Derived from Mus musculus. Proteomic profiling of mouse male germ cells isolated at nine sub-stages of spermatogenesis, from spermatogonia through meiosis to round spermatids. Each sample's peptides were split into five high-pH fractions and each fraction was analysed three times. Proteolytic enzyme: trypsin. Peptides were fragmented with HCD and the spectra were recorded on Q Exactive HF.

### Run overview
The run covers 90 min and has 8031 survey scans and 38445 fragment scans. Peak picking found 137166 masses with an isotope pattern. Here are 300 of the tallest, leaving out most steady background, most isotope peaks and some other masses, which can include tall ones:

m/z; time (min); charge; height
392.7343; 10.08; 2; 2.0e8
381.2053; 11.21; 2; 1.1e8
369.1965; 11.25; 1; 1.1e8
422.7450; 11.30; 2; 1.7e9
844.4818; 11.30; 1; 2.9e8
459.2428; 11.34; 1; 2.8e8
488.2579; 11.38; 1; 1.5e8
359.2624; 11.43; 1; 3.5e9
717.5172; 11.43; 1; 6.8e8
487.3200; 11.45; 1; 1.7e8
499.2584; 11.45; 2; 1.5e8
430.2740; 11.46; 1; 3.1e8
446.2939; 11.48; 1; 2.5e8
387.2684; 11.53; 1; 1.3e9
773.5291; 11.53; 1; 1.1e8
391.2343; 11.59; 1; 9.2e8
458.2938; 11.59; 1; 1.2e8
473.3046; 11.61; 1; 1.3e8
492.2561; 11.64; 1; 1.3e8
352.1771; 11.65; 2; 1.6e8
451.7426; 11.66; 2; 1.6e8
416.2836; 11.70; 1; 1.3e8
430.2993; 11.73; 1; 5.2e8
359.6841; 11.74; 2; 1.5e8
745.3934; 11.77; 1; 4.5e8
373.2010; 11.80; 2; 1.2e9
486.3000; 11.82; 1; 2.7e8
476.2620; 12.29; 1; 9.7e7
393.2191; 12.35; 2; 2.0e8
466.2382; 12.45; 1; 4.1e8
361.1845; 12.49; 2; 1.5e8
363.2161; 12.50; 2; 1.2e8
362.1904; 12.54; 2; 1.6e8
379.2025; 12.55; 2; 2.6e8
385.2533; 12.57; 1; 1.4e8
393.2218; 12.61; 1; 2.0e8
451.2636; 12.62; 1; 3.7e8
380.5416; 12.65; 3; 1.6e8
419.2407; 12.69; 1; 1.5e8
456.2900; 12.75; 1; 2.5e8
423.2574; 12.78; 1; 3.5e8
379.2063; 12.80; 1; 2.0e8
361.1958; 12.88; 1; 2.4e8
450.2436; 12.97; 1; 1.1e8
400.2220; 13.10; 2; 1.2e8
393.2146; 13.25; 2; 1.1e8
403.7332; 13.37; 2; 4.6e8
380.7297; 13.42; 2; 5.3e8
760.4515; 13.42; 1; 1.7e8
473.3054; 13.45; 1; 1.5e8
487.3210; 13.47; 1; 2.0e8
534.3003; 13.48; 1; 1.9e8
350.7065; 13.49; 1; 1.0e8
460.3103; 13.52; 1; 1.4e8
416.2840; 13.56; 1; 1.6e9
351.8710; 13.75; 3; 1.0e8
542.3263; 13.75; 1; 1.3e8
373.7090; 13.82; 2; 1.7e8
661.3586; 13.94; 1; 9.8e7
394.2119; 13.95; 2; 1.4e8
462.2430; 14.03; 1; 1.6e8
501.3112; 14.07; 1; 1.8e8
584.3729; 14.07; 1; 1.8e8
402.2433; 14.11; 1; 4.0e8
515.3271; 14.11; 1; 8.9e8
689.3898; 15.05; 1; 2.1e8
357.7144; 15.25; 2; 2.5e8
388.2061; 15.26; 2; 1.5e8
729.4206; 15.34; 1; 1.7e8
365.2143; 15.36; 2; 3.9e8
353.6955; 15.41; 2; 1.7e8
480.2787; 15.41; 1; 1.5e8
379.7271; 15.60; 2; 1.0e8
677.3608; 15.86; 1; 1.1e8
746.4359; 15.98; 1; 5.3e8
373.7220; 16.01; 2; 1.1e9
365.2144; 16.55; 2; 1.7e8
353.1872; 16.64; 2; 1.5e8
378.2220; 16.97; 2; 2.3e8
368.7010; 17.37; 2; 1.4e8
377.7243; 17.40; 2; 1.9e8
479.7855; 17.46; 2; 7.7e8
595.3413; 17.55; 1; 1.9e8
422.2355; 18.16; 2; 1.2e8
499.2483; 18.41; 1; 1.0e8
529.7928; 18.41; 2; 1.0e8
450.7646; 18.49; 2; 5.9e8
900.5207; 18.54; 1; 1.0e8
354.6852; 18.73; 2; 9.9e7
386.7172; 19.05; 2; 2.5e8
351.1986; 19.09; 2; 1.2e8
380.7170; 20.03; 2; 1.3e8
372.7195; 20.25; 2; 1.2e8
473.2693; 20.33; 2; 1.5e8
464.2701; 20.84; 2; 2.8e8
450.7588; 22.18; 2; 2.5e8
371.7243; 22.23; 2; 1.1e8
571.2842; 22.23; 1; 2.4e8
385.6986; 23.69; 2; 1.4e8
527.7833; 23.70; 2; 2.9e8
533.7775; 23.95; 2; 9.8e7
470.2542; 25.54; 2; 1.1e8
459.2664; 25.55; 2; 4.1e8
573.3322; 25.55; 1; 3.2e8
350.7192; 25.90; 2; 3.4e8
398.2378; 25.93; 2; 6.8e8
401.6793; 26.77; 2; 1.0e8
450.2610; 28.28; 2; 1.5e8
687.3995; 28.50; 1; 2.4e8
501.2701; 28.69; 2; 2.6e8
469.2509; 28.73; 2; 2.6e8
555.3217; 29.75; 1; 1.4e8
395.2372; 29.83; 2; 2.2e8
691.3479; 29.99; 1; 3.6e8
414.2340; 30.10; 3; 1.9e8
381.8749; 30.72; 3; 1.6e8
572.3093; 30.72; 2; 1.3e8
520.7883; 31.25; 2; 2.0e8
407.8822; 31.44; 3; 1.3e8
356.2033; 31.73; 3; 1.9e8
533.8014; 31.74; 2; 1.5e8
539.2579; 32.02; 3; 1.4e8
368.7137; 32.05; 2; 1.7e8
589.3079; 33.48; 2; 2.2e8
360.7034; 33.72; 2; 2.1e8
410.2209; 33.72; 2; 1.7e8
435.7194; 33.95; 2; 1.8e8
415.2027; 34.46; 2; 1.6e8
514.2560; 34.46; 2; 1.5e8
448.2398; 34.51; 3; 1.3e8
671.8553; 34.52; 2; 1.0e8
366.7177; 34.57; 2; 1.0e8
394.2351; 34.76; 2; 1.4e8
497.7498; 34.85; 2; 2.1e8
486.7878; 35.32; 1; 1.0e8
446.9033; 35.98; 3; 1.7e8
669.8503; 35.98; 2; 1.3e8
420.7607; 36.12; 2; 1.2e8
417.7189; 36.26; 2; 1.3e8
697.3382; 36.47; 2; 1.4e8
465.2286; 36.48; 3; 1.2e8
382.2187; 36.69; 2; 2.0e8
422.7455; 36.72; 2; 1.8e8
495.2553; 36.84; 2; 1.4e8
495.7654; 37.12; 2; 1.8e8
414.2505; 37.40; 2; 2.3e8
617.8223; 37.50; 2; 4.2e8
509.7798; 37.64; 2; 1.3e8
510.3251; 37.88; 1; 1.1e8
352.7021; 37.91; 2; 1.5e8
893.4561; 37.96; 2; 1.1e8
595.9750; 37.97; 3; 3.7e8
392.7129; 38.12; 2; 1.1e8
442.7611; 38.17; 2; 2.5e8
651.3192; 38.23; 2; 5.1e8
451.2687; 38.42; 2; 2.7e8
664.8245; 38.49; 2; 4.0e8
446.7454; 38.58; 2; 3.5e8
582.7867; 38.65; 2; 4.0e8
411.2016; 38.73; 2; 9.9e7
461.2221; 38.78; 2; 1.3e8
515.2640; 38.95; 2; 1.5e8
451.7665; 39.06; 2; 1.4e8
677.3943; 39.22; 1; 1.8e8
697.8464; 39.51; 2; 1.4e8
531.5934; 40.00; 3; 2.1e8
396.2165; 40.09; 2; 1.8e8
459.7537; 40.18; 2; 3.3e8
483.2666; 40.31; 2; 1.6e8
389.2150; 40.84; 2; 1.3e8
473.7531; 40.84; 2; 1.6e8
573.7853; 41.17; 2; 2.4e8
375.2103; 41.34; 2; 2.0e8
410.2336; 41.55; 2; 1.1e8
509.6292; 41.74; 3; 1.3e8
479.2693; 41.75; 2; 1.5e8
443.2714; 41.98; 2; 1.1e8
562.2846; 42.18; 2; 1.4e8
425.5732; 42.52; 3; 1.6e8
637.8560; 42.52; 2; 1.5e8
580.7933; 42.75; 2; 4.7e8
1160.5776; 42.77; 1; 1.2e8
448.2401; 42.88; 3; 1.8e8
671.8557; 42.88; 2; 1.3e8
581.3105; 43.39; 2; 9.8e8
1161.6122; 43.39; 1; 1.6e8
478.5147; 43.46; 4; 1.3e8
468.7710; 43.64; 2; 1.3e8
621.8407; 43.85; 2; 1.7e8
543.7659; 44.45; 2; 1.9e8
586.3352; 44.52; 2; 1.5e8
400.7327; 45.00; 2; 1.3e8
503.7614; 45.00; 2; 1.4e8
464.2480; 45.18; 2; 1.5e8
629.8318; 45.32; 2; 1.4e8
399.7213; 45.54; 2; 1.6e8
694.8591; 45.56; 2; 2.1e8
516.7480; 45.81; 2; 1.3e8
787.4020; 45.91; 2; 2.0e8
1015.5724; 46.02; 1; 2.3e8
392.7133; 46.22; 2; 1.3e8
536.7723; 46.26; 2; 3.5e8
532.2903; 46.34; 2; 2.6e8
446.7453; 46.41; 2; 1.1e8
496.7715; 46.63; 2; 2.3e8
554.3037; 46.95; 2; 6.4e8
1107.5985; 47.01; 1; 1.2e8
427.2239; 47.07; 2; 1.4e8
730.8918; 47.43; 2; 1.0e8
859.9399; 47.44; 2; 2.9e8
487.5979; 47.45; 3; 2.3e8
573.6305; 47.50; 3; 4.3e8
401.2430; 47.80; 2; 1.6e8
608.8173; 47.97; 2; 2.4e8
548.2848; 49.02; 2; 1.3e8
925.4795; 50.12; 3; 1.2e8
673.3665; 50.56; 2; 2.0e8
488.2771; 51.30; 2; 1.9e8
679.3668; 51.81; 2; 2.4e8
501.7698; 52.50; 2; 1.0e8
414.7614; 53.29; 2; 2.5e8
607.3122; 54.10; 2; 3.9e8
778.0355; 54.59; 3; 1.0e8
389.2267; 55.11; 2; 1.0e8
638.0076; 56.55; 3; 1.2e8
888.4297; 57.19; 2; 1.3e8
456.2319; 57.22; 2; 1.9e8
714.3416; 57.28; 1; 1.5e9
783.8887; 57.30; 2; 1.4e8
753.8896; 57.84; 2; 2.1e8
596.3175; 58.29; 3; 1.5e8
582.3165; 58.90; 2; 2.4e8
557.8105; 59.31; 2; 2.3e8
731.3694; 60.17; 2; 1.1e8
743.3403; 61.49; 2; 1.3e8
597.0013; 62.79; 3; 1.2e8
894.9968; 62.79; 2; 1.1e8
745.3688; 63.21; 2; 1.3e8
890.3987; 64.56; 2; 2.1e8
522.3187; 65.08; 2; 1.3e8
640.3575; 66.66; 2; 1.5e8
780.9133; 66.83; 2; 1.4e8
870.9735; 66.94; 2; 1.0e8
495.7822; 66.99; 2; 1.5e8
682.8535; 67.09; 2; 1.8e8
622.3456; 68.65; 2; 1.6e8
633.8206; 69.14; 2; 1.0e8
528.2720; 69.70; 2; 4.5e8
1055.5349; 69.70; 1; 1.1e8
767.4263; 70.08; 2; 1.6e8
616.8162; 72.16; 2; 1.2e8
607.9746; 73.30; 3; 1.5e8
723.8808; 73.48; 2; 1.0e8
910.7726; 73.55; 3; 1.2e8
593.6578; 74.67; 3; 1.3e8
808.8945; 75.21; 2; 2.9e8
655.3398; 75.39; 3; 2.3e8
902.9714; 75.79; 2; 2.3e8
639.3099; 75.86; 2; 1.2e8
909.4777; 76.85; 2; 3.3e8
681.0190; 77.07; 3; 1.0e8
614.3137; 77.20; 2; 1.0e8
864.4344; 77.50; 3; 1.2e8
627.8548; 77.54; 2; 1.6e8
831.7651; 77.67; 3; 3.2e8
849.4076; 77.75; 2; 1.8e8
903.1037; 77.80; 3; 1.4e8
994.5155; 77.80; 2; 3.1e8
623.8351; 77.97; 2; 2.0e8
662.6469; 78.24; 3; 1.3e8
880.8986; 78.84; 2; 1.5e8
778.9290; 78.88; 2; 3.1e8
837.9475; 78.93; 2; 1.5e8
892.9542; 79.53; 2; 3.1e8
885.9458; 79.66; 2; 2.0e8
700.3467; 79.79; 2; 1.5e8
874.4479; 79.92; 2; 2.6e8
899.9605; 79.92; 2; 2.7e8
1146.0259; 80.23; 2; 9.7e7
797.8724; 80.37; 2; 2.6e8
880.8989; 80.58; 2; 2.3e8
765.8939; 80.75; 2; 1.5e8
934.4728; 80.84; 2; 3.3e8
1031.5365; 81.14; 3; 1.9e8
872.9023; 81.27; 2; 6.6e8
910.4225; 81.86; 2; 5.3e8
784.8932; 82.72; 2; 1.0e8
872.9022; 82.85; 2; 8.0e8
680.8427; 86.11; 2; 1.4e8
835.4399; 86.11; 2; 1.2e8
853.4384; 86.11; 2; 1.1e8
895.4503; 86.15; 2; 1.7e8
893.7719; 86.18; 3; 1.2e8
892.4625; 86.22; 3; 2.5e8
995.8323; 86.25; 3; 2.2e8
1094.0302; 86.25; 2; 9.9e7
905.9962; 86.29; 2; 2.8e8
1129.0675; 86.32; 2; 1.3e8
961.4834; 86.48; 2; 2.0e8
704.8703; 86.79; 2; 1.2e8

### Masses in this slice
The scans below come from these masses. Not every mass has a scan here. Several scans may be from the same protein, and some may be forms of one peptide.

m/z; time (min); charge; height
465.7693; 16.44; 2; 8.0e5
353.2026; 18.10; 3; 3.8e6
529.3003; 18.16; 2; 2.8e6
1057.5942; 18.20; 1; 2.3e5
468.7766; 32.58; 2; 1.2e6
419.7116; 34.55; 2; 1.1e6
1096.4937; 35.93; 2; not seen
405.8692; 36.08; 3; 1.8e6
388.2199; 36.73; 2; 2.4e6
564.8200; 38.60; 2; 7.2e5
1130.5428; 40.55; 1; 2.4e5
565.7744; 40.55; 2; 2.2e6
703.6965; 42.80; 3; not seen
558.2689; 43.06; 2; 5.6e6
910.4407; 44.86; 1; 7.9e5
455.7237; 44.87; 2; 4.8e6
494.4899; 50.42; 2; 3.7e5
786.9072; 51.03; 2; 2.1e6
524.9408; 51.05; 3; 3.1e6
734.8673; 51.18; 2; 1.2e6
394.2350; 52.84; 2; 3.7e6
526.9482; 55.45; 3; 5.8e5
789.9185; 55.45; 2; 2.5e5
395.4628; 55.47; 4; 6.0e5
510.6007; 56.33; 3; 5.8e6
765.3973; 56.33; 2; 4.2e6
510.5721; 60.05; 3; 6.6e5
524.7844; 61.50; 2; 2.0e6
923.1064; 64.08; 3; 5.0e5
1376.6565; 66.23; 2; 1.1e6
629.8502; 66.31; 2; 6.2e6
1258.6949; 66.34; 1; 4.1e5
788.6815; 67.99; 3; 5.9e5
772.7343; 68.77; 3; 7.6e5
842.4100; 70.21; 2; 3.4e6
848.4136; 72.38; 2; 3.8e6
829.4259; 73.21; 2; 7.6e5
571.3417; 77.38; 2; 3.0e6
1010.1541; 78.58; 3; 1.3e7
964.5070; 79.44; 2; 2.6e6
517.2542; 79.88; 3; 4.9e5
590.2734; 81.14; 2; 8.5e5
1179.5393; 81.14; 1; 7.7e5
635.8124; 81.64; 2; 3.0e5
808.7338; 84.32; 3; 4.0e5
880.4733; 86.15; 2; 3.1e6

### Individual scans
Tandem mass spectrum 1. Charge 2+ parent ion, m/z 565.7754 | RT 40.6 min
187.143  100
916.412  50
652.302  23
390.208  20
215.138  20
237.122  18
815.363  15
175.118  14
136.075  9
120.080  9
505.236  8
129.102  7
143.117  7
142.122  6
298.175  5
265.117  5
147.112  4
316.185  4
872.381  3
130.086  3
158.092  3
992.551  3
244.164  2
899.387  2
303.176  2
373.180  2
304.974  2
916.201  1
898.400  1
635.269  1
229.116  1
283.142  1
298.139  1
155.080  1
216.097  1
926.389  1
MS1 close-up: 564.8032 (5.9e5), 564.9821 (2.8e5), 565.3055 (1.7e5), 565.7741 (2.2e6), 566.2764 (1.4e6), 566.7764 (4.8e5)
Peak assignments:
* 187.143 = a2
* 916.412 = y7
* 652.302 = y5
* 390.208 = y3
* 215.138 = b2
* 237.122 = internal-TY-CO
* 815.363 = y6
* 175.118 = y1
* 136.075 = immonium Y
* 120.080 = immonium F
* 505.236 = y4
* 298.175 = b3-H2O
* 265.117 = internal-TY
* 316.185 = b3
* 158.092 = y1-NH3
* 899.387 = y7-NH3
* 303.176 = y2
* 373.180 = y3-NH3
* 898.400 = y7-H2O
* 635.269 = y5-NH3
* 216.097 = internal-SQ
Match: TITYFDSQR (firm)
Source protein: Sentrin-specific protease 3 (Senp3, Q9EP97)

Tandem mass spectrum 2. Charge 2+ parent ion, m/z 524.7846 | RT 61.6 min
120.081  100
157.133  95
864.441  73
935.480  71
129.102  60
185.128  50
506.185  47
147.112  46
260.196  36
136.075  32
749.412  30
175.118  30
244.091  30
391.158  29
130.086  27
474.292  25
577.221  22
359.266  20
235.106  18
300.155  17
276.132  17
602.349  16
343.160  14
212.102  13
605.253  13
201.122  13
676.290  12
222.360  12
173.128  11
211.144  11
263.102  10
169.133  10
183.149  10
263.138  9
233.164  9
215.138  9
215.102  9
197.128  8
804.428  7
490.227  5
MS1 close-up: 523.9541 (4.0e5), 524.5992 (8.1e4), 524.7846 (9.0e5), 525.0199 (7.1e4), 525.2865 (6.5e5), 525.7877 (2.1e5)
Peak assignments:
* 120.081 = immonium F
* 157.133 = a2
* 864.441 = y7
* 935.480 = y8
* 129.102 = y1-H2O
* 185.128 = b2
* 506.185 = internal-DFQD
* 147.112 = y1
* 260.196 = y2
* 749.412 = y6
* 244.091 = internal-QD
* 391.158 = internal-DFQ
* 130.086 = y1-NH3
* 474.292 = y4
* 359.266 = y3
* 235.106 = internal-DF-CO
* 300.155 = b3
* 276.132 = internal-FQ
* 602.349 = y5
* 343.160 = internal-QDV
* 263.102 = internal-DF
* 215.102 = internal-DV
* 490.227 = internal-FQDV
Match: IADFQDVLK (firm)
Source protein: TBC1 domain family member 13 (Tbc1d13, Q8R3D1)

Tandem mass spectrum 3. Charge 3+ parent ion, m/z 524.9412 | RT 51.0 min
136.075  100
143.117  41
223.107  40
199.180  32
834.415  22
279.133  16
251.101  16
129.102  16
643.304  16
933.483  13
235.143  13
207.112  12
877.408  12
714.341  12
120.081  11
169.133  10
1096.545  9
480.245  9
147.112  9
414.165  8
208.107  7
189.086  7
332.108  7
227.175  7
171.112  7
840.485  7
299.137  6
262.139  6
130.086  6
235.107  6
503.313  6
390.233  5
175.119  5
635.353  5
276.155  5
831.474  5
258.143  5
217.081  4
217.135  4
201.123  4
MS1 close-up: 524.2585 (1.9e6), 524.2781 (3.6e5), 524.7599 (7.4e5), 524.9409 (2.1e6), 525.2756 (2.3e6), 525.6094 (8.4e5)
Peak assignments:
* 136.075 = immonium Y
* 223.107 = internal-SY-CO
* 199.180 = a2
* 834.415 = y7
* 251.101 = internal-SY
* 129.102 = y1-H2O
* 933.483 = y8
* 1096.545 = y9
* 147.112 = y1
* 414.165 = internal-SYY
* 189.086 = internal-SE-CO
* 332.108 = internal-SED
* 227.175 = b2
* 262.139 = y2
* 130.086 = y1-NH3
* 503.313 = y4
* 390.233 = y3
* 217.081 = internal-SE
* 201.123 = internal-IS
Match: IISYYVSEDLKDK (firm)
Source protein: Switch-associated protein 70 (Swap70, Q6A028)

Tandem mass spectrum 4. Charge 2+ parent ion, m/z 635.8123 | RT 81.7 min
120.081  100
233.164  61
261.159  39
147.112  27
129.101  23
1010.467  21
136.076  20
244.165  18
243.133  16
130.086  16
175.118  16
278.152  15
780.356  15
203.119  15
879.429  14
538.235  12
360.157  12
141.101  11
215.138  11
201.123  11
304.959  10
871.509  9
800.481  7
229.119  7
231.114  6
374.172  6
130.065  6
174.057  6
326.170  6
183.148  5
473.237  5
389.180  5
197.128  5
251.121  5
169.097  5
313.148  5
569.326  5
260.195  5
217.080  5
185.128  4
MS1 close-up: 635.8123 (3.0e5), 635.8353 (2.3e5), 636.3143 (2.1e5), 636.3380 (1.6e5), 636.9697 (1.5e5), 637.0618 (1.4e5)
Peak assignments:
* 120.081 = immonium F
* 233.164 = a2
* 261.159 = b2
* 147.112 = y1
* 129.101 = y1-H2O
* 1010.467 = y8
* 243.133 = internal-EI
* 130.086 = y1-NH3
* 278.152 = y2
* 780.356 = y6
* 203.119 = internal-MV-CO
* 879.429 = y7
* 538.235 = y4
* 360.157 = internal-MVE
* 215.138 = internal-EI-CO
* 201.123 = internal-VE-CO
* 229.119 = internal-VE
* 231.114 = internal-MV
* 374.172 = internal-EIM
* 389.180 = y3-H2O
Match: LFMVEIMEMK (firm)
Source protein: T-complex protein 1 subunit zeta (Cct6a, P80317)

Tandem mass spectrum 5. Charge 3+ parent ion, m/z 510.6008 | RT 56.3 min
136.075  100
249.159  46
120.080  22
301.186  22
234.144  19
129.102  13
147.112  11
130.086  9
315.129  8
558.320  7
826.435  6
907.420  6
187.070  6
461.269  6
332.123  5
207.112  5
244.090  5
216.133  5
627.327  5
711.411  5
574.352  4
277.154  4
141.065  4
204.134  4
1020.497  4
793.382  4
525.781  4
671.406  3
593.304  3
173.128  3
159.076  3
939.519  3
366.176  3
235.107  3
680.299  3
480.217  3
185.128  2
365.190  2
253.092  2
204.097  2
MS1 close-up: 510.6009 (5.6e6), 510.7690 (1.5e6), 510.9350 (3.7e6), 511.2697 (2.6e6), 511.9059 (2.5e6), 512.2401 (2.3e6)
Peak assignments:
* 136.075 = immonium Y
* 249.159 = a2
* 234.144 = y2
* 129.102 = y1-H2O
* 147.112 = y1
* 130.086 = y1-NH3
* 315.129 = internal-ADQ
* 826.435 = y7
* 187.070 = internal-AD
* 461.269 = y4
* 244.090 = internal-DQ
* 216.133 = y2-H2O
* 627.327 = y11++
* 711.411 = y6
* 574.352 = y5
* 277.154 = b2
* 525.781 = y9-NH3++
* 159.076 = internal-AD-CO
* 939.519 = y8
* 366.176 = internal-LDH
* 480.217 = internal-DHLN
* 185.128 = internal-IA
* 365.190 = internal-HLN
* 253.092 = internal-DH
Match: YIADQLDHLNISK (firm)
Source protein: Large ribosomal subunit protein mL63 (Mrpl57, Q9CQF8)

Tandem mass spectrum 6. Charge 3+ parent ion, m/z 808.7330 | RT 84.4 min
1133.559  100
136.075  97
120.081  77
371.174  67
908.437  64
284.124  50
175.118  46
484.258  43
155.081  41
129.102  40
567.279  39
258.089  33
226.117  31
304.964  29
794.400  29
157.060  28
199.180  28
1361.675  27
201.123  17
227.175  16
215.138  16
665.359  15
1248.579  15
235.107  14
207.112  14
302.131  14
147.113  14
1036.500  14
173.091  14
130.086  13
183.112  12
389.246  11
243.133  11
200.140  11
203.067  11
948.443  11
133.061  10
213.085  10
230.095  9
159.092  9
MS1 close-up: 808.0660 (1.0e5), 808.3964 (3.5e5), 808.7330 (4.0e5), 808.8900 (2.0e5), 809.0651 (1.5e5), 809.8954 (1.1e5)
Peak assignments:
* 1133.559 = y9
* 136.075 = immonium Y
* 120.081 = immonium F
* 371.174 = internal-PC(cam)L
* 908.437 = y7
* 284.124 = b3-H2O
* 175.118 = y1
* 484.258 = internal-PC(cam)LL
* 155.081 = b2-H2O
* 567.279 = y9++
* 258.089 = internal-PC(cam)
* 226.117 = internal-PQ
* 794.400 = y6
* 199.180 = internal-LL-CO
* 1361.675 = y11
* 227.175 = internal-LL
* 215.138 = internal-TL
* 665.359 = y5
* 1248.579 = y10
* 302.131 = b3
* 1036.500 = y8
* 173.091 = b2
* 389.246 = y3
* 948.443 = b8
* 213.085 = internal-DP
* 230.095 = internal-PC(cam)-CO
Match: ATEYPC(cam)LLILDPQNEFETLR as its M+2 isotope (firm)
Source protein: TBC1 domain family member 13 (Tbc1d13, Q8R3D1)

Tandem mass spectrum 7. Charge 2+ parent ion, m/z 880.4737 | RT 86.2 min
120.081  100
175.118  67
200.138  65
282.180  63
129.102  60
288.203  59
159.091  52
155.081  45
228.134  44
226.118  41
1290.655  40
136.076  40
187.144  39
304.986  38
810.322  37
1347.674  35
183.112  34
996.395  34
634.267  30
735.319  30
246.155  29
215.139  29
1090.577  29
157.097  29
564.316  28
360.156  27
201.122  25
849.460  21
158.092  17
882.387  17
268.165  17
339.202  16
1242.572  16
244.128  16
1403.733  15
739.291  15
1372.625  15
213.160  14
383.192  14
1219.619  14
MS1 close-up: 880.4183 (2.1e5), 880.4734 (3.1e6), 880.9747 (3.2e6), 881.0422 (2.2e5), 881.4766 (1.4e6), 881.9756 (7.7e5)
Peak assignments:
* 282.180 = b3-H2O
* 129.102 = y1-H2O
* 1290.655 = y12
* 1347.674 = y13
* 183.112 = b2-H2O
* 1090.577 = y10
* 201.122 = b2
* 1219.619 = y11
Match: VTVIGAETLLADLEGMK (good)
Source protein: Laminin subunit gamma-3 (Lamc3, Q9R0B6)

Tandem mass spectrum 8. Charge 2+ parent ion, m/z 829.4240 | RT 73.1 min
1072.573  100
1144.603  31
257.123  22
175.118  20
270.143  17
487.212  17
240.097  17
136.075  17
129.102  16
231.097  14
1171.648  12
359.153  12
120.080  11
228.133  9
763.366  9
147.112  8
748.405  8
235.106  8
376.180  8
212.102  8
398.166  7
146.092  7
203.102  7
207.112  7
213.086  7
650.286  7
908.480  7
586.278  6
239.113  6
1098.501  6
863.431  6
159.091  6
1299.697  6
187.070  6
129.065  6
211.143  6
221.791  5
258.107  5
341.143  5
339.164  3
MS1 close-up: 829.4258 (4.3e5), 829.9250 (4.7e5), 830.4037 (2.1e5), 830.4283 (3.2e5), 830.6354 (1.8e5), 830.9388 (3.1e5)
Peak assignments:
* 1072.573 = y9
* 257.123 = internal-QQ
* 175.118 = y1
* 487.212 = b4
* 240.097 = internal-EQ-H2O
* 231.097 = b2
* 1171.648 = y10
* 359.153 = b3
* 228.133 = internal-QV
* 763.366 = y6
* 203.102 = a2
* 213.086 = b2-H2O
* 650.286 = y5
* 586.278 = b5
* 159.091 = immonium W
* 1299.697 = y11
* 211.143 = internal-PL
* 258.107 = internal-EQ
* 341.143 = b3-H2O
Match: TEQQVPLVLWSSDR (firm)
Source protein: V-type proton ATPase subunit S1 (Atp6ap1, Q9R1Q9)

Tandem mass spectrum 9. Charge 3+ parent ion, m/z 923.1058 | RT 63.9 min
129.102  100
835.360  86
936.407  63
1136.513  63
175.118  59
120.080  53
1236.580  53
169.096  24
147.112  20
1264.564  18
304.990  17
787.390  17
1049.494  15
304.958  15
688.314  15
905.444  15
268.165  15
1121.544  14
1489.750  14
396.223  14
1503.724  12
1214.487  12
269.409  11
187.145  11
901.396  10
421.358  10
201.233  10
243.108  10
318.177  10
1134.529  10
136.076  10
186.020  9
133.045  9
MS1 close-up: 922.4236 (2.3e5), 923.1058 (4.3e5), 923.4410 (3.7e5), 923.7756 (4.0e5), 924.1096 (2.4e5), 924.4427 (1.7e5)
Peak assignments:
* 835.360 = y7
* 936.407 = y8
* 1136.513 = y10
* 175.118 = y1
* 120.080 = b2-H2O++
* 1236.580 = b12
* 169.096 = internal-PA
* 1264.564 = y11
* 787.390 = b8
* 1049.494 = y9
* 688.314 = b7
* 268.165 = internal-PAV
* 396.223 = internal-PAVQ
* 1503.724 = b15
Match: KQGSASEVSTNFPAVQSLTPSSMEER (good)
Source protein: Spindle and centriole-associated protein 1 (Spice1, Q8C804)

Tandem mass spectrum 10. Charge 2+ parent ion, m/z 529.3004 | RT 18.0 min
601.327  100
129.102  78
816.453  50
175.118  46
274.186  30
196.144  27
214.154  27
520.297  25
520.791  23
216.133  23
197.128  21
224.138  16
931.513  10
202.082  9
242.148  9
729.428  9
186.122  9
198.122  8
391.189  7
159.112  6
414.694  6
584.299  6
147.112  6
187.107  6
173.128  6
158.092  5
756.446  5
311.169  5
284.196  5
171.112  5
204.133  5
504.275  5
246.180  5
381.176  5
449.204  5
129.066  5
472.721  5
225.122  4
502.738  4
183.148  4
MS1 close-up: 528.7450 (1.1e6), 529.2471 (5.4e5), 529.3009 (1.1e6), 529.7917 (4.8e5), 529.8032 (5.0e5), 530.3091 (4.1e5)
Peak assignments:
* 601.327 = y5
* 816.453 = y7
* 175.118 = y1
* 214.154 = a2
* 520.297 = p-H2O++
* 520.791 = p-NH3++
* 216.133 = internal-SK
* 224.138 = b2-H2O
* 242.148 = b2
* 729.428 = y6
* 198.122 = internal-SK-H2O
* 391.189 = y3
* 584.299 = y5-NH3
* 158.092 = y1-NH3
* 311.169 = b3-H2O
* 504.275 = y4
* 225.122 = b2-NH3
Match: QLSKPLSER (firm)
Source protein: Phosphofurin acidic cluster sorting protein 1 (Pacs1, Q8K212)

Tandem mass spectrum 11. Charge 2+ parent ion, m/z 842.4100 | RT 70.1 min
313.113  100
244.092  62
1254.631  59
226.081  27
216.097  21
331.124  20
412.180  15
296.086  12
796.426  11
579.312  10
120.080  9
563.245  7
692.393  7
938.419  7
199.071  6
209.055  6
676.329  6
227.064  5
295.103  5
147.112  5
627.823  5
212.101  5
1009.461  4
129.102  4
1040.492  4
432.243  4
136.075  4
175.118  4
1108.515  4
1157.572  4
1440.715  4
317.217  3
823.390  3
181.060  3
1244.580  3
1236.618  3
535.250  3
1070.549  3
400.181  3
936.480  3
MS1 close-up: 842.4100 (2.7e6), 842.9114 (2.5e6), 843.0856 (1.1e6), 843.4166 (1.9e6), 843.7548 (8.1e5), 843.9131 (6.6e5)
Peak assignments:
* 313.113 = b3-H2O
* 244.092 = b2
* 1254.631 = y11
* 226.081 = b2-H2O
* 216.097 = a2
* 331.124 = b3
* 412.180 = b4-H2O
* 579.312 = y5
* 120.080 = immonium F
* 563.245 = internal-PSTNY
* 692.393 = y6
* 676.329 = internal-PSTNYL
* 227.064 = b2-NH3
* 147.112 = y1
* 627.823 = y11++
* 129.102 = y1-H2O
* 432.243 = y4
* 136.075 = immonium Y
* 1157.572 = y10
* 317.217 = y3
* 1236.618 = y11-H2O
* 1070.549 = y9
* 400.181 = internal-PSTN
Match: NESVPSTNYLFDAVK (firm)
Source protein: Cohesin subunit SA-3 (Stag3, O70576)

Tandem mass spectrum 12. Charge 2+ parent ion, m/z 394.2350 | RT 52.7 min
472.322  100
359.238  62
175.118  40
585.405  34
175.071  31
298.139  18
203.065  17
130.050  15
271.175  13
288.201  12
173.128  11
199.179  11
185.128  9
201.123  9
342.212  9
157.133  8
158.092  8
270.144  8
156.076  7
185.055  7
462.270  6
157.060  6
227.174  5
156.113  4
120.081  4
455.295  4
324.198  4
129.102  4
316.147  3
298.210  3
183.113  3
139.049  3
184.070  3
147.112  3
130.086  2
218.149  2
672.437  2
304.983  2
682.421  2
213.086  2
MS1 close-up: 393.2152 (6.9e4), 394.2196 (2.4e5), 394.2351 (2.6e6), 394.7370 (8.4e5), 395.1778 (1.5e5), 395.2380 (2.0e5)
Peak assignments:
* 472.322 = y4
* 359.238 = y3
* 175.118 = y1
* 585.405 = y5
* 175.071 = a2
* 298.139 = b3-H2O
* 203.065 = b2
* 271.175 = y2-NH3
* 288.201 = y2
* 173.128 = internal-SI-CO
* 199.179 = internal-IL-CO
* 185.128 = internal-LA
* 201.123 = internal-SI
* 342.212 = y3-NH3
* 157.133 = internal-LA-CO
* 158.092 = y1-NH3
* 185.055 = b2-H2O
* 227.174 = internal-IL
* 455.295 = y4-NH3
* 316.147 = b3
* 298.210 = internal-ILA
* 183.113 = internal-SI-H2O
* 672.437 = y6
Match: DSILAIR (tentative) / DSLLALR (speculative) / DSILALR (speculative)
Source protein: T-complex protein 1 subunit zeta (Cct6a, P80317) (or a close relative)

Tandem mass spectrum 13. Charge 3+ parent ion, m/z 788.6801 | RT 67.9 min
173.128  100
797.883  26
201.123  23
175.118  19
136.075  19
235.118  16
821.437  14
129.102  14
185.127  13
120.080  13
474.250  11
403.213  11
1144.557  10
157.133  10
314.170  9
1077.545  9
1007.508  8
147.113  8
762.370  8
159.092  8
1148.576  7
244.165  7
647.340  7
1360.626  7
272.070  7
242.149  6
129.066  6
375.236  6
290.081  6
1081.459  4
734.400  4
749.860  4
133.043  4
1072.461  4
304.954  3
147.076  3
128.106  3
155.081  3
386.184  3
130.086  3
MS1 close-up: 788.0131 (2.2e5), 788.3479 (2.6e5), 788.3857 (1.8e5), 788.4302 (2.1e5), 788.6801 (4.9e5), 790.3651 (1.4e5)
Peak assignments:
* 173.128 = a2
* 797.883 = y13++
* 201.123 = b2
* 175.118 = y1
* 136.075 = immonium Y
* 235.118 = internal-PH
* 821.437 = y7
* 185.127 = internal-LA
* 120.080 = immonium F
* 474.250 = y4
* 403.213 = y3
* 1144.557 = y9
* 157.133 = internal-LA-CO
* 1007.508 = y8
* 159.092 = immonium W
* 1360.626 = y11
* 272.070 = internal-EC(cam)-H2O
* 290.081 = internal-EC(cam)
* 1081.459 = y17++
* 734.400 = y6
* 133.043 = immonium C(cam)
* 1072.461 = y17-H2O++
* 386.184 = y3-NH3
Match: TVEC(cam)YDPHTDHWSFLAPMR as its M+2 isotope (firm)
Source protein: Influenza virus NS1A-binding protein homolog (Ivns1abp, Q920Q8)

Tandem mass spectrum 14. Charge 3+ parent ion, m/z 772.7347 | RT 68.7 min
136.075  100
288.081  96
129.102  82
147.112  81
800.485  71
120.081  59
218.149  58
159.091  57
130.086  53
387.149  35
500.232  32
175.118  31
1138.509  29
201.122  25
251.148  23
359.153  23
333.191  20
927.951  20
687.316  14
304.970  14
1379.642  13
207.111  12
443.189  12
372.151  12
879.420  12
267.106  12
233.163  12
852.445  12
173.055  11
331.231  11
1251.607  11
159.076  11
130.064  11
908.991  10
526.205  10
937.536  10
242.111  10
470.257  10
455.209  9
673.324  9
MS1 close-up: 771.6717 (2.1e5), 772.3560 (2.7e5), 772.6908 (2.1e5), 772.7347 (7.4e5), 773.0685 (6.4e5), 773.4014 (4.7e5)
Peak assignments:
* 288.081 = b3
* 129.102 = y1-H2O
* 147.112 = y1
* 800.485 = y8
* 218.149 = y2
* 130.086 = y1-NH3
* 387.149 = b4
* 500.232 = b5
* 1138.509 = b10
* 201.122 = y2-NH3
* 251.148 = internal-LH
* 359.153 = a4
* 1379.642 = b12
* 879.420 = b8
* 267.106 = internal-HE
* 852.445 = y15++
* 173.055 = b2
* 331.231 = y3
* 1251.607 = b11
* 159.076 = internal-AS
* 908.991 = y16++
* 526.205 = internal-HEMQ
* 937.536 = y9
* 470.257 = internal-PTASL
Match: DGN(deam)VLLHEMQIQHPTASLIAK (fair) / DGN(deam)VLLHEMQIQHPTASIIAK (speculative)
Source protein: T-complex protein 1 subunit zeta (Cct6a, P80317) (or a close relative)

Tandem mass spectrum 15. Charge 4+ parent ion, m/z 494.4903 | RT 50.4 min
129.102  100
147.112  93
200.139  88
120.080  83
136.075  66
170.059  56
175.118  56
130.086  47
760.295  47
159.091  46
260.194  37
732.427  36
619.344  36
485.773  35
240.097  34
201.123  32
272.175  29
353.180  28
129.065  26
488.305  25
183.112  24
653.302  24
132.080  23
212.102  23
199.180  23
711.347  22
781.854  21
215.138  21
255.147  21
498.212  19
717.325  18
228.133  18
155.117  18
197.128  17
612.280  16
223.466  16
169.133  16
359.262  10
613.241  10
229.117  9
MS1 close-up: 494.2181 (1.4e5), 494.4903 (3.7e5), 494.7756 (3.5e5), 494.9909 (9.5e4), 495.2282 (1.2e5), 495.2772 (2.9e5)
Peak assignments:
* 136.075 = immonium Y
* 175.118 = y1
* 159.091 = immonium W
* 272.175 = a2
* 653.302 = y10++
* 781.854 = y12++
* 717.325 = y11++
Match: WILEQTSHMEERPYR (good)
Source protein: Alpha/beta-tubulin-N-acetyltransferase 9 (Nat9, Q3UG98)

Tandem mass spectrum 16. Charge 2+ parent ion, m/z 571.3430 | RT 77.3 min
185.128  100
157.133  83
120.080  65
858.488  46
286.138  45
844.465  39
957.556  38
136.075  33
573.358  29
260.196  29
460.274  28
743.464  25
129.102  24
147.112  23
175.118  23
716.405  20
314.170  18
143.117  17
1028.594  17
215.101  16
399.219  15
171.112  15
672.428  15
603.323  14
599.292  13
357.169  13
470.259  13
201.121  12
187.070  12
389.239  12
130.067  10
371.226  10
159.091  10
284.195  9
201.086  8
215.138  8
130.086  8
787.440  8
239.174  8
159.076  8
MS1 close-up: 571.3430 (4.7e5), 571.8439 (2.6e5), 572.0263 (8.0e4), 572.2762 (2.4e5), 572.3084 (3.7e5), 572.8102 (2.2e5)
Peak assignments: none
Match: no reliable match

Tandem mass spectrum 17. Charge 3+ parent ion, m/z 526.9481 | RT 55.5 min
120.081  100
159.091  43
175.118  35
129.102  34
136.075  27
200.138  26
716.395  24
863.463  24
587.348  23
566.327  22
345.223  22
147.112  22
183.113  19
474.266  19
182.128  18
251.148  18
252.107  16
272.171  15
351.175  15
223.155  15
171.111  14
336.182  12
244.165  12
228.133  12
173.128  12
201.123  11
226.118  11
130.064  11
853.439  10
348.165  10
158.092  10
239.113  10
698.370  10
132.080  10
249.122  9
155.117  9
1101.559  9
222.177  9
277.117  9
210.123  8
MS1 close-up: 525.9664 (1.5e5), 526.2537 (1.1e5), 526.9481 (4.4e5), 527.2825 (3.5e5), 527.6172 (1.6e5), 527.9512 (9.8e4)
Peak assignments:
* 120.081 = immonium F
* 175.118 = y1
* 200.138 = a2
* 587.348 = y5
* 345.223 = y3
* 474.266 = y4
* 251.148 = internal-HL
* 223.155 = internal-HL-CO
* 171.111 = internal-GL
* 228.133 = b2
* 348.165 = b3-NH3
* 158.092 = y1-NH3
* 239.113 = internal-TH
* 698.370 = b6-H2O
* 249.122 = internal-FE-CO
* 1101.559 = y9
* 277.117 = internal-FE
* 210.123 = b2-H2O
Match: QVHLTHFELEGLR (firm)
Source protein: Lysine-specific demethylase 2A (Kdm2a, P59997)

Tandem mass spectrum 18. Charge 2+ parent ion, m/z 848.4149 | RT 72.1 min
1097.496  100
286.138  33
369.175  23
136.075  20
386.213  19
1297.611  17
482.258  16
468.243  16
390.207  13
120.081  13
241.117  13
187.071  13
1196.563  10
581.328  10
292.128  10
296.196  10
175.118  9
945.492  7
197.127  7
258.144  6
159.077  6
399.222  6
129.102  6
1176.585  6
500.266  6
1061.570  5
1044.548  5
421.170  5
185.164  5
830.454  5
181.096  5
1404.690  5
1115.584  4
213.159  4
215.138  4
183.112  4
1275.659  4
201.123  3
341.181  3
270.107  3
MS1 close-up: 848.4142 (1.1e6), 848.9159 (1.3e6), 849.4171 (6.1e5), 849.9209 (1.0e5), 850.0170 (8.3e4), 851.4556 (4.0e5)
Peak assignments:
* 136.075 = immonium Y
* 386.213 = y3
* 120.081 = immonium F
* 292.128 = b2
* 175.118 = y1
* 1176.585 = y10
* 1061.570 = y9
* 1044.548 = y9-NH3
* 421.170 = b3
* 1275.659 = y11
Match: YQEVDSFTNLIPNR (good)
Source protein: YTH domain-containing protein 1 (Ythdc1, E9Q5K9)

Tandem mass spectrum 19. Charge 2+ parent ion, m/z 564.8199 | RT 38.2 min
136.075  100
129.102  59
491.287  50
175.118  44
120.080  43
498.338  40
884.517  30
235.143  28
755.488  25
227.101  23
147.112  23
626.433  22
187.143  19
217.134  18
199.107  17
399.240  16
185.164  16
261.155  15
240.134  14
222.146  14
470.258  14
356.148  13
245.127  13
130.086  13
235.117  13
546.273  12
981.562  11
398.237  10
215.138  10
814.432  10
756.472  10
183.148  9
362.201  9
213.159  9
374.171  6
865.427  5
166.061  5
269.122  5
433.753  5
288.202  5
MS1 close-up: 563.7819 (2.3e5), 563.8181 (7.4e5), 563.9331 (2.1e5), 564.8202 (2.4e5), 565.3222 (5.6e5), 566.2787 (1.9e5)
Peak assignments:
* 491.287 = y8++
* 175.118 = y1
* 120.080 = immonium F
* 498.338 = y4
* 884.517 = y7
* 626.433 = y5
* 217.134 = a2
* 245.127 = b2
* 981.562 = y8
* 374.171 = b3
* 433.753 = y7-H2O++
* 288.202 = y2
Match: FPEEKPLLR (firm)
Source protein: Isoform 3 of Protein NDRG4 (Ndrg4, Q8BTG7-3) (or a close relative)

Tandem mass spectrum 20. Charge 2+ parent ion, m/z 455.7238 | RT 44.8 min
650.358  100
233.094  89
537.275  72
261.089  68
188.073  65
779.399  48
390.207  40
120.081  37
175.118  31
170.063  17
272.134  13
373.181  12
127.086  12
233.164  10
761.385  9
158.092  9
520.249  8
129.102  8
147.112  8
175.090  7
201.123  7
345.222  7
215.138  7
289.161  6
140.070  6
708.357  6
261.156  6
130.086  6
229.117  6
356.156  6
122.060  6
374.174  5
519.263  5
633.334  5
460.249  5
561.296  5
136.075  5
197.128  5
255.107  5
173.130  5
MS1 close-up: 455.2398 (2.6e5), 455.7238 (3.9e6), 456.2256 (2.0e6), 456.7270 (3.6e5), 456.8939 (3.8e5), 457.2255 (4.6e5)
Peak assignments:
* 650.358 = y5
* 233.094 = a2
* 537.275 = y4
* 261.089 = b2
* 779.399 = y6
* 390.207 = y3
* 120.081 = immonium F
* 175.118 = y1
* 272.134 = y2-NH3
* 373.181 = y3-NH3
* 233.164 = internal-LF-CO
* 761.385 = y6-H2O
* 158.092 = y1-NH3
* 520.249 = y4-NH3
* 289.161 = y2
* 261.156 = internal-LF
* 374.174 = b3
* 519.263 = y4-H2O
* 633.334 = y5-NH3
Match: MELFTNR (firm)
Source protein: Cohesin subunit SA-3 (Stag3, O70576)

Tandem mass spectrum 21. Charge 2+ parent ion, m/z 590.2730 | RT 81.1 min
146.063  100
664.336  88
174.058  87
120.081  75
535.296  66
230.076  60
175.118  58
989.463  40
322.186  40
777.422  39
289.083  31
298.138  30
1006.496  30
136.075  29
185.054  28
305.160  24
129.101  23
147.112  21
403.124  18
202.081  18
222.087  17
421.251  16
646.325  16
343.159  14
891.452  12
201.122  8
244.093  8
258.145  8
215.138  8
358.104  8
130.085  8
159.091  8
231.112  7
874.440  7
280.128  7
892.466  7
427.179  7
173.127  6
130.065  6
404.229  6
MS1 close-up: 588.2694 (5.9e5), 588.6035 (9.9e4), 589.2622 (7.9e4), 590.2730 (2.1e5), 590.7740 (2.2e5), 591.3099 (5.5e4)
Peak assignments:
* 146.063 = a1
* 664.336 = y5
* 174.058 = b1
* 120.081 = immonium F
* 535.296 = y4
* 230.076 = internal-DN
* 175.118 = y1
* 989.463 = y8-NH3
* 322.186 = y2
* 777.422 = y6
* 289.083 = b2
* 1006.496 = y8
* 305.160 = y2-NH3
* 403.124 = b3
* 202.081 = internal-DN-CO
* 421.251 = y3
* 646.325 = y5-H2O
* 343.159 = internal-DNL
* 244.093 = internal-EN
* 874.440 = y7-NH3
* 404.229 = y3-NH3
Match: (ac)-MDNLENVFR (firm)
Source protein: Mitotic checkpoint serine/threonine-protein kinase BUB1 (Bub1, O08901)

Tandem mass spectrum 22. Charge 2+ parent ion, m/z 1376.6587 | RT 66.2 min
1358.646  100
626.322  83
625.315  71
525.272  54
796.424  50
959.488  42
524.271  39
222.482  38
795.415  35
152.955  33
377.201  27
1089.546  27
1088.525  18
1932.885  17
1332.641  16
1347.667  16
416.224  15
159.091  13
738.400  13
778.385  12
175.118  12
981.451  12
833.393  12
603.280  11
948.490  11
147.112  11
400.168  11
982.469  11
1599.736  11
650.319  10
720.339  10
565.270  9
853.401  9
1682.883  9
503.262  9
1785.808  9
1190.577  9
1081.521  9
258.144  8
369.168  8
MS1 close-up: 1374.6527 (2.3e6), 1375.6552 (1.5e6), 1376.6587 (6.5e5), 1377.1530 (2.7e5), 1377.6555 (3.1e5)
Peak assignments:
* 1932.885 = y18
* 1347.667 = y13
* 416.224 = y4
* 778.385 = y7
* 175.118 = y1
* 948.490 = y9
* 1599.736 = y15
* 650.319 = y6
* 503.262 = y5
* 1785.808 = y17
* 1081.521 = b10
Match: VPTTASYVFDAHDGEVNAVQFSPGSR as its M+1 isotope (good)
Source protein: Autophagy-related protein 16-1 (Atg16l1, Q8C0J2)

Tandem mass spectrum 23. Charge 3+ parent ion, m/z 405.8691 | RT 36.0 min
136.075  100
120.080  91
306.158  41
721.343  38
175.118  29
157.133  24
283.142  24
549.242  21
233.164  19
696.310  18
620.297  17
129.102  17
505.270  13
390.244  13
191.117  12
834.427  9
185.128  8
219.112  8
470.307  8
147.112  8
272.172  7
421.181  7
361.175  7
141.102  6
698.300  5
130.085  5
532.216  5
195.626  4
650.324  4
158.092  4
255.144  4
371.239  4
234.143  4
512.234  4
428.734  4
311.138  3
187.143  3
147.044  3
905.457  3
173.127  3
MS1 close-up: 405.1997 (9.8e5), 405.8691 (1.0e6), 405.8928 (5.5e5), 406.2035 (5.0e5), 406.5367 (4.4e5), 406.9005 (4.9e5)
Peak assignments:
* 136.075 = immonium Y
* 120.080 = immonium F
* 721.343 = y6
* 175.118 = y1
* 157.133 = internal-AL-CO
* 283.142 = a2
* 620.297 = y5
* 505.270 = y4
* 390.244 = y3
* 191.117 = internal-FA-CO
* 834.427 = y7
* 185.128 = internal-AL
* 219.112 = internal-FA
* 361.175 = y6++
* 195.626 = y3++
* 158.092 = y1-NH3
* 311.138 = b2
* 905.457 = y8
Match: YFALTDDSKR (firm)
Source protein: tRNA (guanine-N(7)-)-methyltransferase non-catalytic subunit WDR4 (Wdr4, Q9EP82)

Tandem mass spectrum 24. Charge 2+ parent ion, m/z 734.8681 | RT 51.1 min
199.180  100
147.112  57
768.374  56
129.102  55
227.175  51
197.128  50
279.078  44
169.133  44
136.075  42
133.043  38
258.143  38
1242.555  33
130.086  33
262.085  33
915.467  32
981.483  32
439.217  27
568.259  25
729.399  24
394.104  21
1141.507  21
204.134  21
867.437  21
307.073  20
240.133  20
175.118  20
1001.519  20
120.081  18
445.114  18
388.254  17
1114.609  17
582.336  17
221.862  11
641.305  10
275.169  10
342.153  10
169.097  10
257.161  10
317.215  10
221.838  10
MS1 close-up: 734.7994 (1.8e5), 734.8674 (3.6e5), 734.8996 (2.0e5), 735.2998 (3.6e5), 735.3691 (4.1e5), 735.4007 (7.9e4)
Peak assignments:
* 199.180 = a2
* 147.112 = y1
* 768.374 = y6
* 129.102 = y1-H2O
* 227.175 = b2
* 136.075 = immonium Y
* 133.043 = immonium C(cam)
* 258.143 = y2-H2O
* 1242.555 = y10
* 130.086 = y1-NH3
* 262.085 = internal-TC(cam)
* 981.483 = y8
* 439.217 = y3
* 568.259 = y4
* 1141.507 = y9
* 867.437 = y7
Match: ILTC(cam)NVSLEYEK (firm)
Source protein: T-complex protein 1 subunit zeta (Cct6a, P80317) (or a close relative)

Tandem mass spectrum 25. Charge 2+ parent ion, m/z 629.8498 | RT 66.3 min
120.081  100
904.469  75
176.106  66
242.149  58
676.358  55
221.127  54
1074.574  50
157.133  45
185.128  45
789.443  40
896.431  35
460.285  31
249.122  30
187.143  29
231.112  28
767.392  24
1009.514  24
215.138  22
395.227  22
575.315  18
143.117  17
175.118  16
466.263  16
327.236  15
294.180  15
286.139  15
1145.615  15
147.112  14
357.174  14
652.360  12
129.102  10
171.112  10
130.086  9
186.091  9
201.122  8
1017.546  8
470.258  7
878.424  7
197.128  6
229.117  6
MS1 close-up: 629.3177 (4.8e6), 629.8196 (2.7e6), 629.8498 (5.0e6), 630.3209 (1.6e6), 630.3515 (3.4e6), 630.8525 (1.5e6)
Peak assignments:
* 904.469 = y8
* 242.149 = b3
* 676.358 = y6
* 1074.574 = y10
* 157.133 = a2
* 185.128 = b2
* 789.443 = y7
* 460.285 = y4
* 187.143 = internal-IT-CO
* 215.138 = internal-IT
* 395.227 = y7++
* 575.315 = y5
* 143.117 = internal-GL-CO
* 175.118 = y1
* 286.139 = internal-GLD
* 1145.615 = y11
* 357.174 = internal-AGLD
* 171.112 = internal-GL
* 201.122 = internal-LD-CO
* 1017.546 = y9
* 470.258 = b5
* 197.128 = internal-IT-H2O
* 229.117 = internal-LD
Match: LAGLDITDATLR (firm)
Source protein: Lysine-specific demethylase 2A (Kdm2a, P59997)
Probable co-eluting peptide: FTIEDSVATFK, 2+, precursor 629.32. Ions: y1 147.112, b2 249.122, y2 294.180, y4 466.263, y6 652.360, y7 767.392, y8 896.431, y9 1009.514

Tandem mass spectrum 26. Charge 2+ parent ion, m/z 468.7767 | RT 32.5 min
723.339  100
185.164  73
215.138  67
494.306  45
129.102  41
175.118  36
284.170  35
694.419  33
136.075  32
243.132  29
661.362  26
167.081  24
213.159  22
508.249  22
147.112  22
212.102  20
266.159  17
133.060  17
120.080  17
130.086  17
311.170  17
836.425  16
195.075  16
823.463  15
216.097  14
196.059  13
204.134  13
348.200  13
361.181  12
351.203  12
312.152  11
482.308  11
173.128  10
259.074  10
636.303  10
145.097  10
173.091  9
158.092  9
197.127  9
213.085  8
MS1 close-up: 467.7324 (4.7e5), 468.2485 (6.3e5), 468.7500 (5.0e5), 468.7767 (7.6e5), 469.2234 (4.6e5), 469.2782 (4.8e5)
Peak assignments:
* 215.138 = a2
* 494.306 = y4
* 129.102 = y1-H2O
* 284.170 = y2
* 694.419 = y6
* 243.132 = b2
* 147.112 = y1
* 266.159 = y2-H2O
* 130.086 = y1-NH3
* 823.463 = y7
* 348.200 = internal-PLH
* 312.152 = b3-H2O
Match: LESLPLHK (firm)
Source protein: Lysine-specific demethylase 2A (Kdm2a, P59997)

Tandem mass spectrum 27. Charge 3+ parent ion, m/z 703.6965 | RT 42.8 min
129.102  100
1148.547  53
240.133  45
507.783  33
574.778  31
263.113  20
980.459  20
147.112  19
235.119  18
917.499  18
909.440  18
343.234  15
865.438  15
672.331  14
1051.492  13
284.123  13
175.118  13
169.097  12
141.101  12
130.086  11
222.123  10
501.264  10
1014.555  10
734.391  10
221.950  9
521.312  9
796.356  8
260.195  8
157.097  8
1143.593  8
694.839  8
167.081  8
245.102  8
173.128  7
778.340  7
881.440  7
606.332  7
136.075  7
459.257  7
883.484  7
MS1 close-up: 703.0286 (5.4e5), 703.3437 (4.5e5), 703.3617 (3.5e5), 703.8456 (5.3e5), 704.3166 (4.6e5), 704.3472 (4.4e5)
Peak assignments:
* 129.102 = y1-H2O
* 240.133 = b3-NH3
* 507.783 = y10++
* 147.112 = y1
* 917.499 = y9
* 909.440 = b9
* 343.234 = y3
* 130.086 = y1-NH3
* 1014.555 = y10
* 796.356 = b8
* 778.340 = b8-H2O
* 881.440 = a9
* 136.075 = immonium Y
* 459.257 = y9++
Match: KAGGHEESIPSPPGYSAVPVK as its M+2 isotope (good)
Source protein: Ribosomal RNA-processing protein 7 homolog A (Rrp7a, Q9D1C9)

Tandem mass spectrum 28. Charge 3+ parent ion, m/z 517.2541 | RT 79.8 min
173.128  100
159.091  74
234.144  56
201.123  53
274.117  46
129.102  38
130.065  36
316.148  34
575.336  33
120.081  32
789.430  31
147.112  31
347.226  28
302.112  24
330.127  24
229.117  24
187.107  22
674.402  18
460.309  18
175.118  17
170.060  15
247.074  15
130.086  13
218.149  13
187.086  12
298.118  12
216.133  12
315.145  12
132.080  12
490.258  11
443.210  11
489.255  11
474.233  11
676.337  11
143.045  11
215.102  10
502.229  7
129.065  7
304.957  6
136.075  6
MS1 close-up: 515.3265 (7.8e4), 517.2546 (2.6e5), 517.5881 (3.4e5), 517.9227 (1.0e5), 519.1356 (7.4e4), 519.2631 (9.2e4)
Peak assignments:
* 173.128 = a2
* 159.091 = immonium W
* 234.144 = y2
* 201.123 = b2
* 274.117 = internal-DW-CO
* 129.102 = y1-H2O
* 316.148 = b3
* 575.336 = y5
* 789.430 = y7
* 147.112 = y1
* 347.226 = y3
* 302.112 = internal-DW
* 330.127 = internal-DVD
* 229.117 = internal-LD
* 187.107 = internal-DV-CO
* 674.402 = y6
* 460.309 = y4
* 247.074 = internal-MD
* 130.086 = y1-NH3
* 216.133 = y2-H2O
* 315.145 = internal-WQ
* 443.210 = internal-DVDL
* 474.233 = a4
* 215.102 = internal-DV
* 502.229 = b4
Match: SLDWQMDVDLLSK (firm)
Source protein: 26S proteasome non-ATPase regulatory subunit 6 (Psmd6, Q99JI4)

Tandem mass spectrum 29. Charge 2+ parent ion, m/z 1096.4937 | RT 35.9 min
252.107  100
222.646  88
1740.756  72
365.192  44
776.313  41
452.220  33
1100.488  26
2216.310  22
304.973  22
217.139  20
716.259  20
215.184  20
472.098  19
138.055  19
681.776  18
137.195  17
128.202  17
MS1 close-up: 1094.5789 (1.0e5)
Peak assignments:
* 252.107 = b2
* 1740.756 = y16
* 365.192 = b3
* 776.313 = y6
* 452.220 = b4
* 1100.488 = y9
Match: NHLSPQEGGATPQVPSPC(cam)C(cam)R (good)
Source protein: Sentrin-specific protease 3 (Senp3, Q9EP97)

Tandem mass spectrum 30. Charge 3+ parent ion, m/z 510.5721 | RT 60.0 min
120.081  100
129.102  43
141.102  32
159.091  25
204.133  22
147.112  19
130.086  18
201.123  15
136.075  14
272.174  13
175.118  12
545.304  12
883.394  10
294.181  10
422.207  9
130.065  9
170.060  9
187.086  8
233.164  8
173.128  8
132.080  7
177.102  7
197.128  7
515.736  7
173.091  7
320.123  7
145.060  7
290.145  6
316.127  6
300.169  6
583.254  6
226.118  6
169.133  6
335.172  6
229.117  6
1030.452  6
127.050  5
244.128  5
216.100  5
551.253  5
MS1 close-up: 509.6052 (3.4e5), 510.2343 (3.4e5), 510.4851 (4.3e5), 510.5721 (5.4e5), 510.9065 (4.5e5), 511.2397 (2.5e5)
Peak assignments:
* 120.081 = immonium F
* 129.102 = y1-H2O
* 159.091 = immonium W
* 147.112 = y1
* 130.086 = y1-NH3
* 272.174 = a2
* 883.394 = y7
* 294.181 = y2
* 515.736 = y8++
* 320.123 = internal-FGD
* 316.127 = internal-WE
* 300.169 = b2
* 583.254 = y4
* 244.128 = internal-DK
* 551.253 = y9++
Match: LWEAFGDKC(cam)EFK (firm)
Source protein: Autophagy-related protein 16-1 (Atg16l1, Q8C0J2)

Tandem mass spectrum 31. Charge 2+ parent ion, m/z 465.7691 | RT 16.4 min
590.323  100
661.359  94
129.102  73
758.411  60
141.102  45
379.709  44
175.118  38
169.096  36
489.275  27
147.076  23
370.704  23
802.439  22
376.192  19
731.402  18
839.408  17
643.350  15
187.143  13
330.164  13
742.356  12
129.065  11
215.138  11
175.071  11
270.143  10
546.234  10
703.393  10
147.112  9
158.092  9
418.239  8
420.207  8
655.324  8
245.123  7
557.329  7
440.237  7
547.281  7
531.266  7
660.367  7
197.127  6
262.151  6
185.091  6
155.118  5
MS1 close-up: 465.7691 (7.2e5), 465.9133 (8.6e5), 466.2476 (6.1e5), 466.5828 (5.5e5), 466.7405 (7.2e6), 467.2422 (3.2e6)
Peak assignments:
* 175.118 = y1
* 802.439 = y8
* 731.402 = y7
* 158.092 = y1-NH3
* 418.239 = y4
* 245.123 = y2-NH3
* 547.281 = y5
* 660.367 = y6
* 262.151 = y2
Match: KAALEGVSR (firm)
Source protein: E3 ubiquitin-protein ligase TRIM32 (Trim32, Q8CH72)

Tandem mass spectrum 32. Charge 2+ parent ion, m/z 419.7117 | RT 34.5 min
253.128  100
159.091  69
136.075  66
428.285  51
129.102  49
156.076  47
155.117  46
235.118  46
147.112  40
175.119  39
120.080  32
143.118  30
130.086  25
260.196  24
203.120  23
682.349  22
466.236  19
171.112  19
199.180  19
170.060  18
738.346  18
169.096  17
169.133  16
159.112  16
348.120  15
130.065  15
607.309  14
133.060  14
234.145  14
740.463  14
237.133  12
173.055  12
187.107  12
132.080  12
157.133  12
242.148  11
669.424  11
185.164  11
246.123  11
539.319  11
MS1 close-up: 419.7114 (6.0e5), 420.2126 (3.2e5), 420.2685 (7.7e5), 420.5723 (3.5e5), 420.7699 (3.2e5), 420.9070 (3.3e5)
Peak assignments:
* 253.128 = y2
* 159.091 = immonium W
* 156.076 = y1
* 235.118 = y2-H2O
* 466.236 = y5
* 169.096 = b2-H2O
* 159.112 = a2
* 187.107 = b2
Match: VSWAAAPH (fair) / VMESMLK as its M+1 isotope (speculative)
Source protein: tRNA (guanine-N(7)-)-methyltransferase non-catalytic subunit WDR4 (Wdr4, Q9EP82), if the peptide is right

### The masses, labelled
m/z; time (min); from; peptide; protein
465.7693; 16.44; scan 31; KAALEGVSR; Trim32
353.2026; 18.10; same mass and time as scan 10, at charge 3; QLSKPLSER; Pacs1
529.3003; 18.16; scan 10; QLSKPLSER; Pacs1
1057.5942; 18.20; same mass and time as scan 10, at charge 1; QLSKPLSER; Pacs1
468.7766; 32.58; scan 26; LESLPLHK; Kdm2a
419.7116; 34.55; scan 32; VSWAAAPH (uncertain); Wdr4, if the peptide is right
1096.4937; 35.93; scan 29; NHLSPQEGGATPQVPSPC(cam)C(cam)R; Senp3
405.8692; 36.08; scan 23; YFALTDDSKR; Wdr4
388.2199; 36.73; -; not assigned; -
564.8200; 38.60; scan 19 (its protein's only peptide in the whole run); FPEEKPLLR; Ndrg4 (or a close relative) (rests on one peptide)
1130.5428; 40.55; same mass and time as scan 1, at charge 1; TITYFDSQR; Senp3
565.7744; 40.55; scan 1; TITYFDSQR; Senp3
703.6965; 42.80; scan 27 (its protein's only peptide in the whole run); KAGGHEESIPSPPGYSAVPVK as its M+2 isotope; Rrp7a (rests on one peptide)
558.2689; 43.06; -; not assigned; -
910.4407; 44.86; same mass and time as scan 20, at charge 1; MELFTNR; Stag3
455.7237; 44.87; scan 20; MELFTNR; Stag3
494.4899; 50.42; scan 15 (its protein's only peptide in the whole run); WILEQTSHMEERPYR; Nat9 (rests on one peptide)
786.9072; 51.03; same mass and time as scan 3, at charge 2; IISYYVSEDLKDK; Swap70
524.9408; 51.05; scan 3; IISYYVSEDLKDK; Swap70
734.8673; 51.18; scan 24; ILTC(cam)NVSLEYEK; Cct6a (or a close relative)
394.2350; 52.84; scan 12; DSILAIR (I or L uncertain); Cct6a (or a close relative)
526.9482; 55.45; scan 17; QVHLTHFELEGLR; Kdm2a
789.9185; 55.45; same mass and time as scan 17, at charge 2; QVHLTHFELEGLR; Kdm2a
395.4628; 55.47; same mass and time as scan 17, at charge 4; QVHLTHFELEGLR; Kdm2a
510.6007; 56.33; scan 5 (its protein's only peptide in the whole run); YIADQLDHLNISK; Mrpl57 (rests on one peptide)
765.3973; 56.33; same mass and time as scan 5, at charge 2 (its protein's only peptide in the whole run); YIADQLDHLNISK; Mrpl57 (rests on one peptide)
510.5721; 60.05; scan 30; LWEAFGDKC(cam)EFK; Atg16l1
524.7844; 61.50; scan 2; IADFQDVLK; Tbc1d13
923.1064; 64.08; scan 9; KQGSASEVSTNFPAVQSLTPSSMEER; Spice1
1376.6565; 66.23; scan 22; VPTTASYVFDAHDGEVNAVQFSPGSR as its M+1 isotope; Atg16l1
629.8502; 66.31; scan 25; LAGLDITDATLR; Kdm2a
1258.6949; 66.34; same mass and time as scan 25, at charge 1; LAGLDITDATLR; Kdm2a
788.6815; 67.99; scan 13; TVEC(cam)YDPHTDHWSFLAPMR as its M+2 isotope; Ivns1abp
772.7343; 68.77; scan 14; DGN(deam)VLLHEMQIQHPTASLIAK (I or L uncertain); Cct6a (or a close relative)
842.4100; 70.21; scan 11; NESVPSTNYLFDAVK; Stag3
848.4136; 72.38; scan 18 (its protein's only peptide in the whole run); YQEVDSFTNLIPNR; Ythdc1 (rests on one peptide)
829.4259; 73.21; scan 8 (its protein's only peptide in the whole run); TEQQVPLVLWSSDR; Atp6ap1 (rests on one peptide)
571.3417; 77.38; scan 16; not assigned; -
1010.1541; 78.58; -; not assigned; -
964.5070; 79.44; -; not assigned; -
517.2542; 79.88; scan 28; SLDWQMDVDLLSK; Psmd6
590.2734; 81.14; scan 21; (ac)-MDNLENVFR; Bub1
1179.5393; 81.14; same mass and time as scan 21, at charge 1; (ac)-MDNLENVFR; Bub1
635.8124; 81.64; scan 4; LFMVEIMEMK; Cct6a
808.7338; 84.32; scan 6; ATEYPC(cam)LLILDPQNEFETLR as its M+2 isotope; Tbc1d13
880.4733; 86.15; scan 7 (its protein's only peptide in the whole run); VTVIGAETLLADLEGMK; Lamc3 (rests on one peptide)

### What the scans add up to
- Scans 1 and 29: 2 peptides of Sentrin-specific protease 3 (Senp3, Q9EP97). These scans cover residues 160-179 and 471-479 of its 568 residues.
- Scans 2 and 6: 2 peptides of TBC1 domain family member 13 (Tbc1d13, Q8R3D1). These scans cover residues 9-17 and 140-159 of its 400 residues.
- Scans 4, 12, 14 and 24: 4 peptides of T-complex protein 1 subunit zeta (Cct6a, P80317). These scans cover residues 59-79, 174-180, 188-197 and 230-241 of its 531 residues. 3 of the peptides could also come from a close relative.
- Scans 11 and 20: 2 peptides of Cohesin subunit SA-3 (Stag3, O70576). These scans cover residues 106-120 and 395-401 of its 1240 residues.
- Scans 17, 25 and 26: 3 peptides of Lysine-specific demethylase 2A (Kdm2a, P59997). These scans cover residues 450-462, 468-475 and 1045-1056 of its 1161 residues.
- Scans 22 and 30: 2 peptides of Autophagy-related protein 16-1 (Atg16l1, Q8C0J2). These scans cover residues 310-335 and 348-359 of its 607 residues.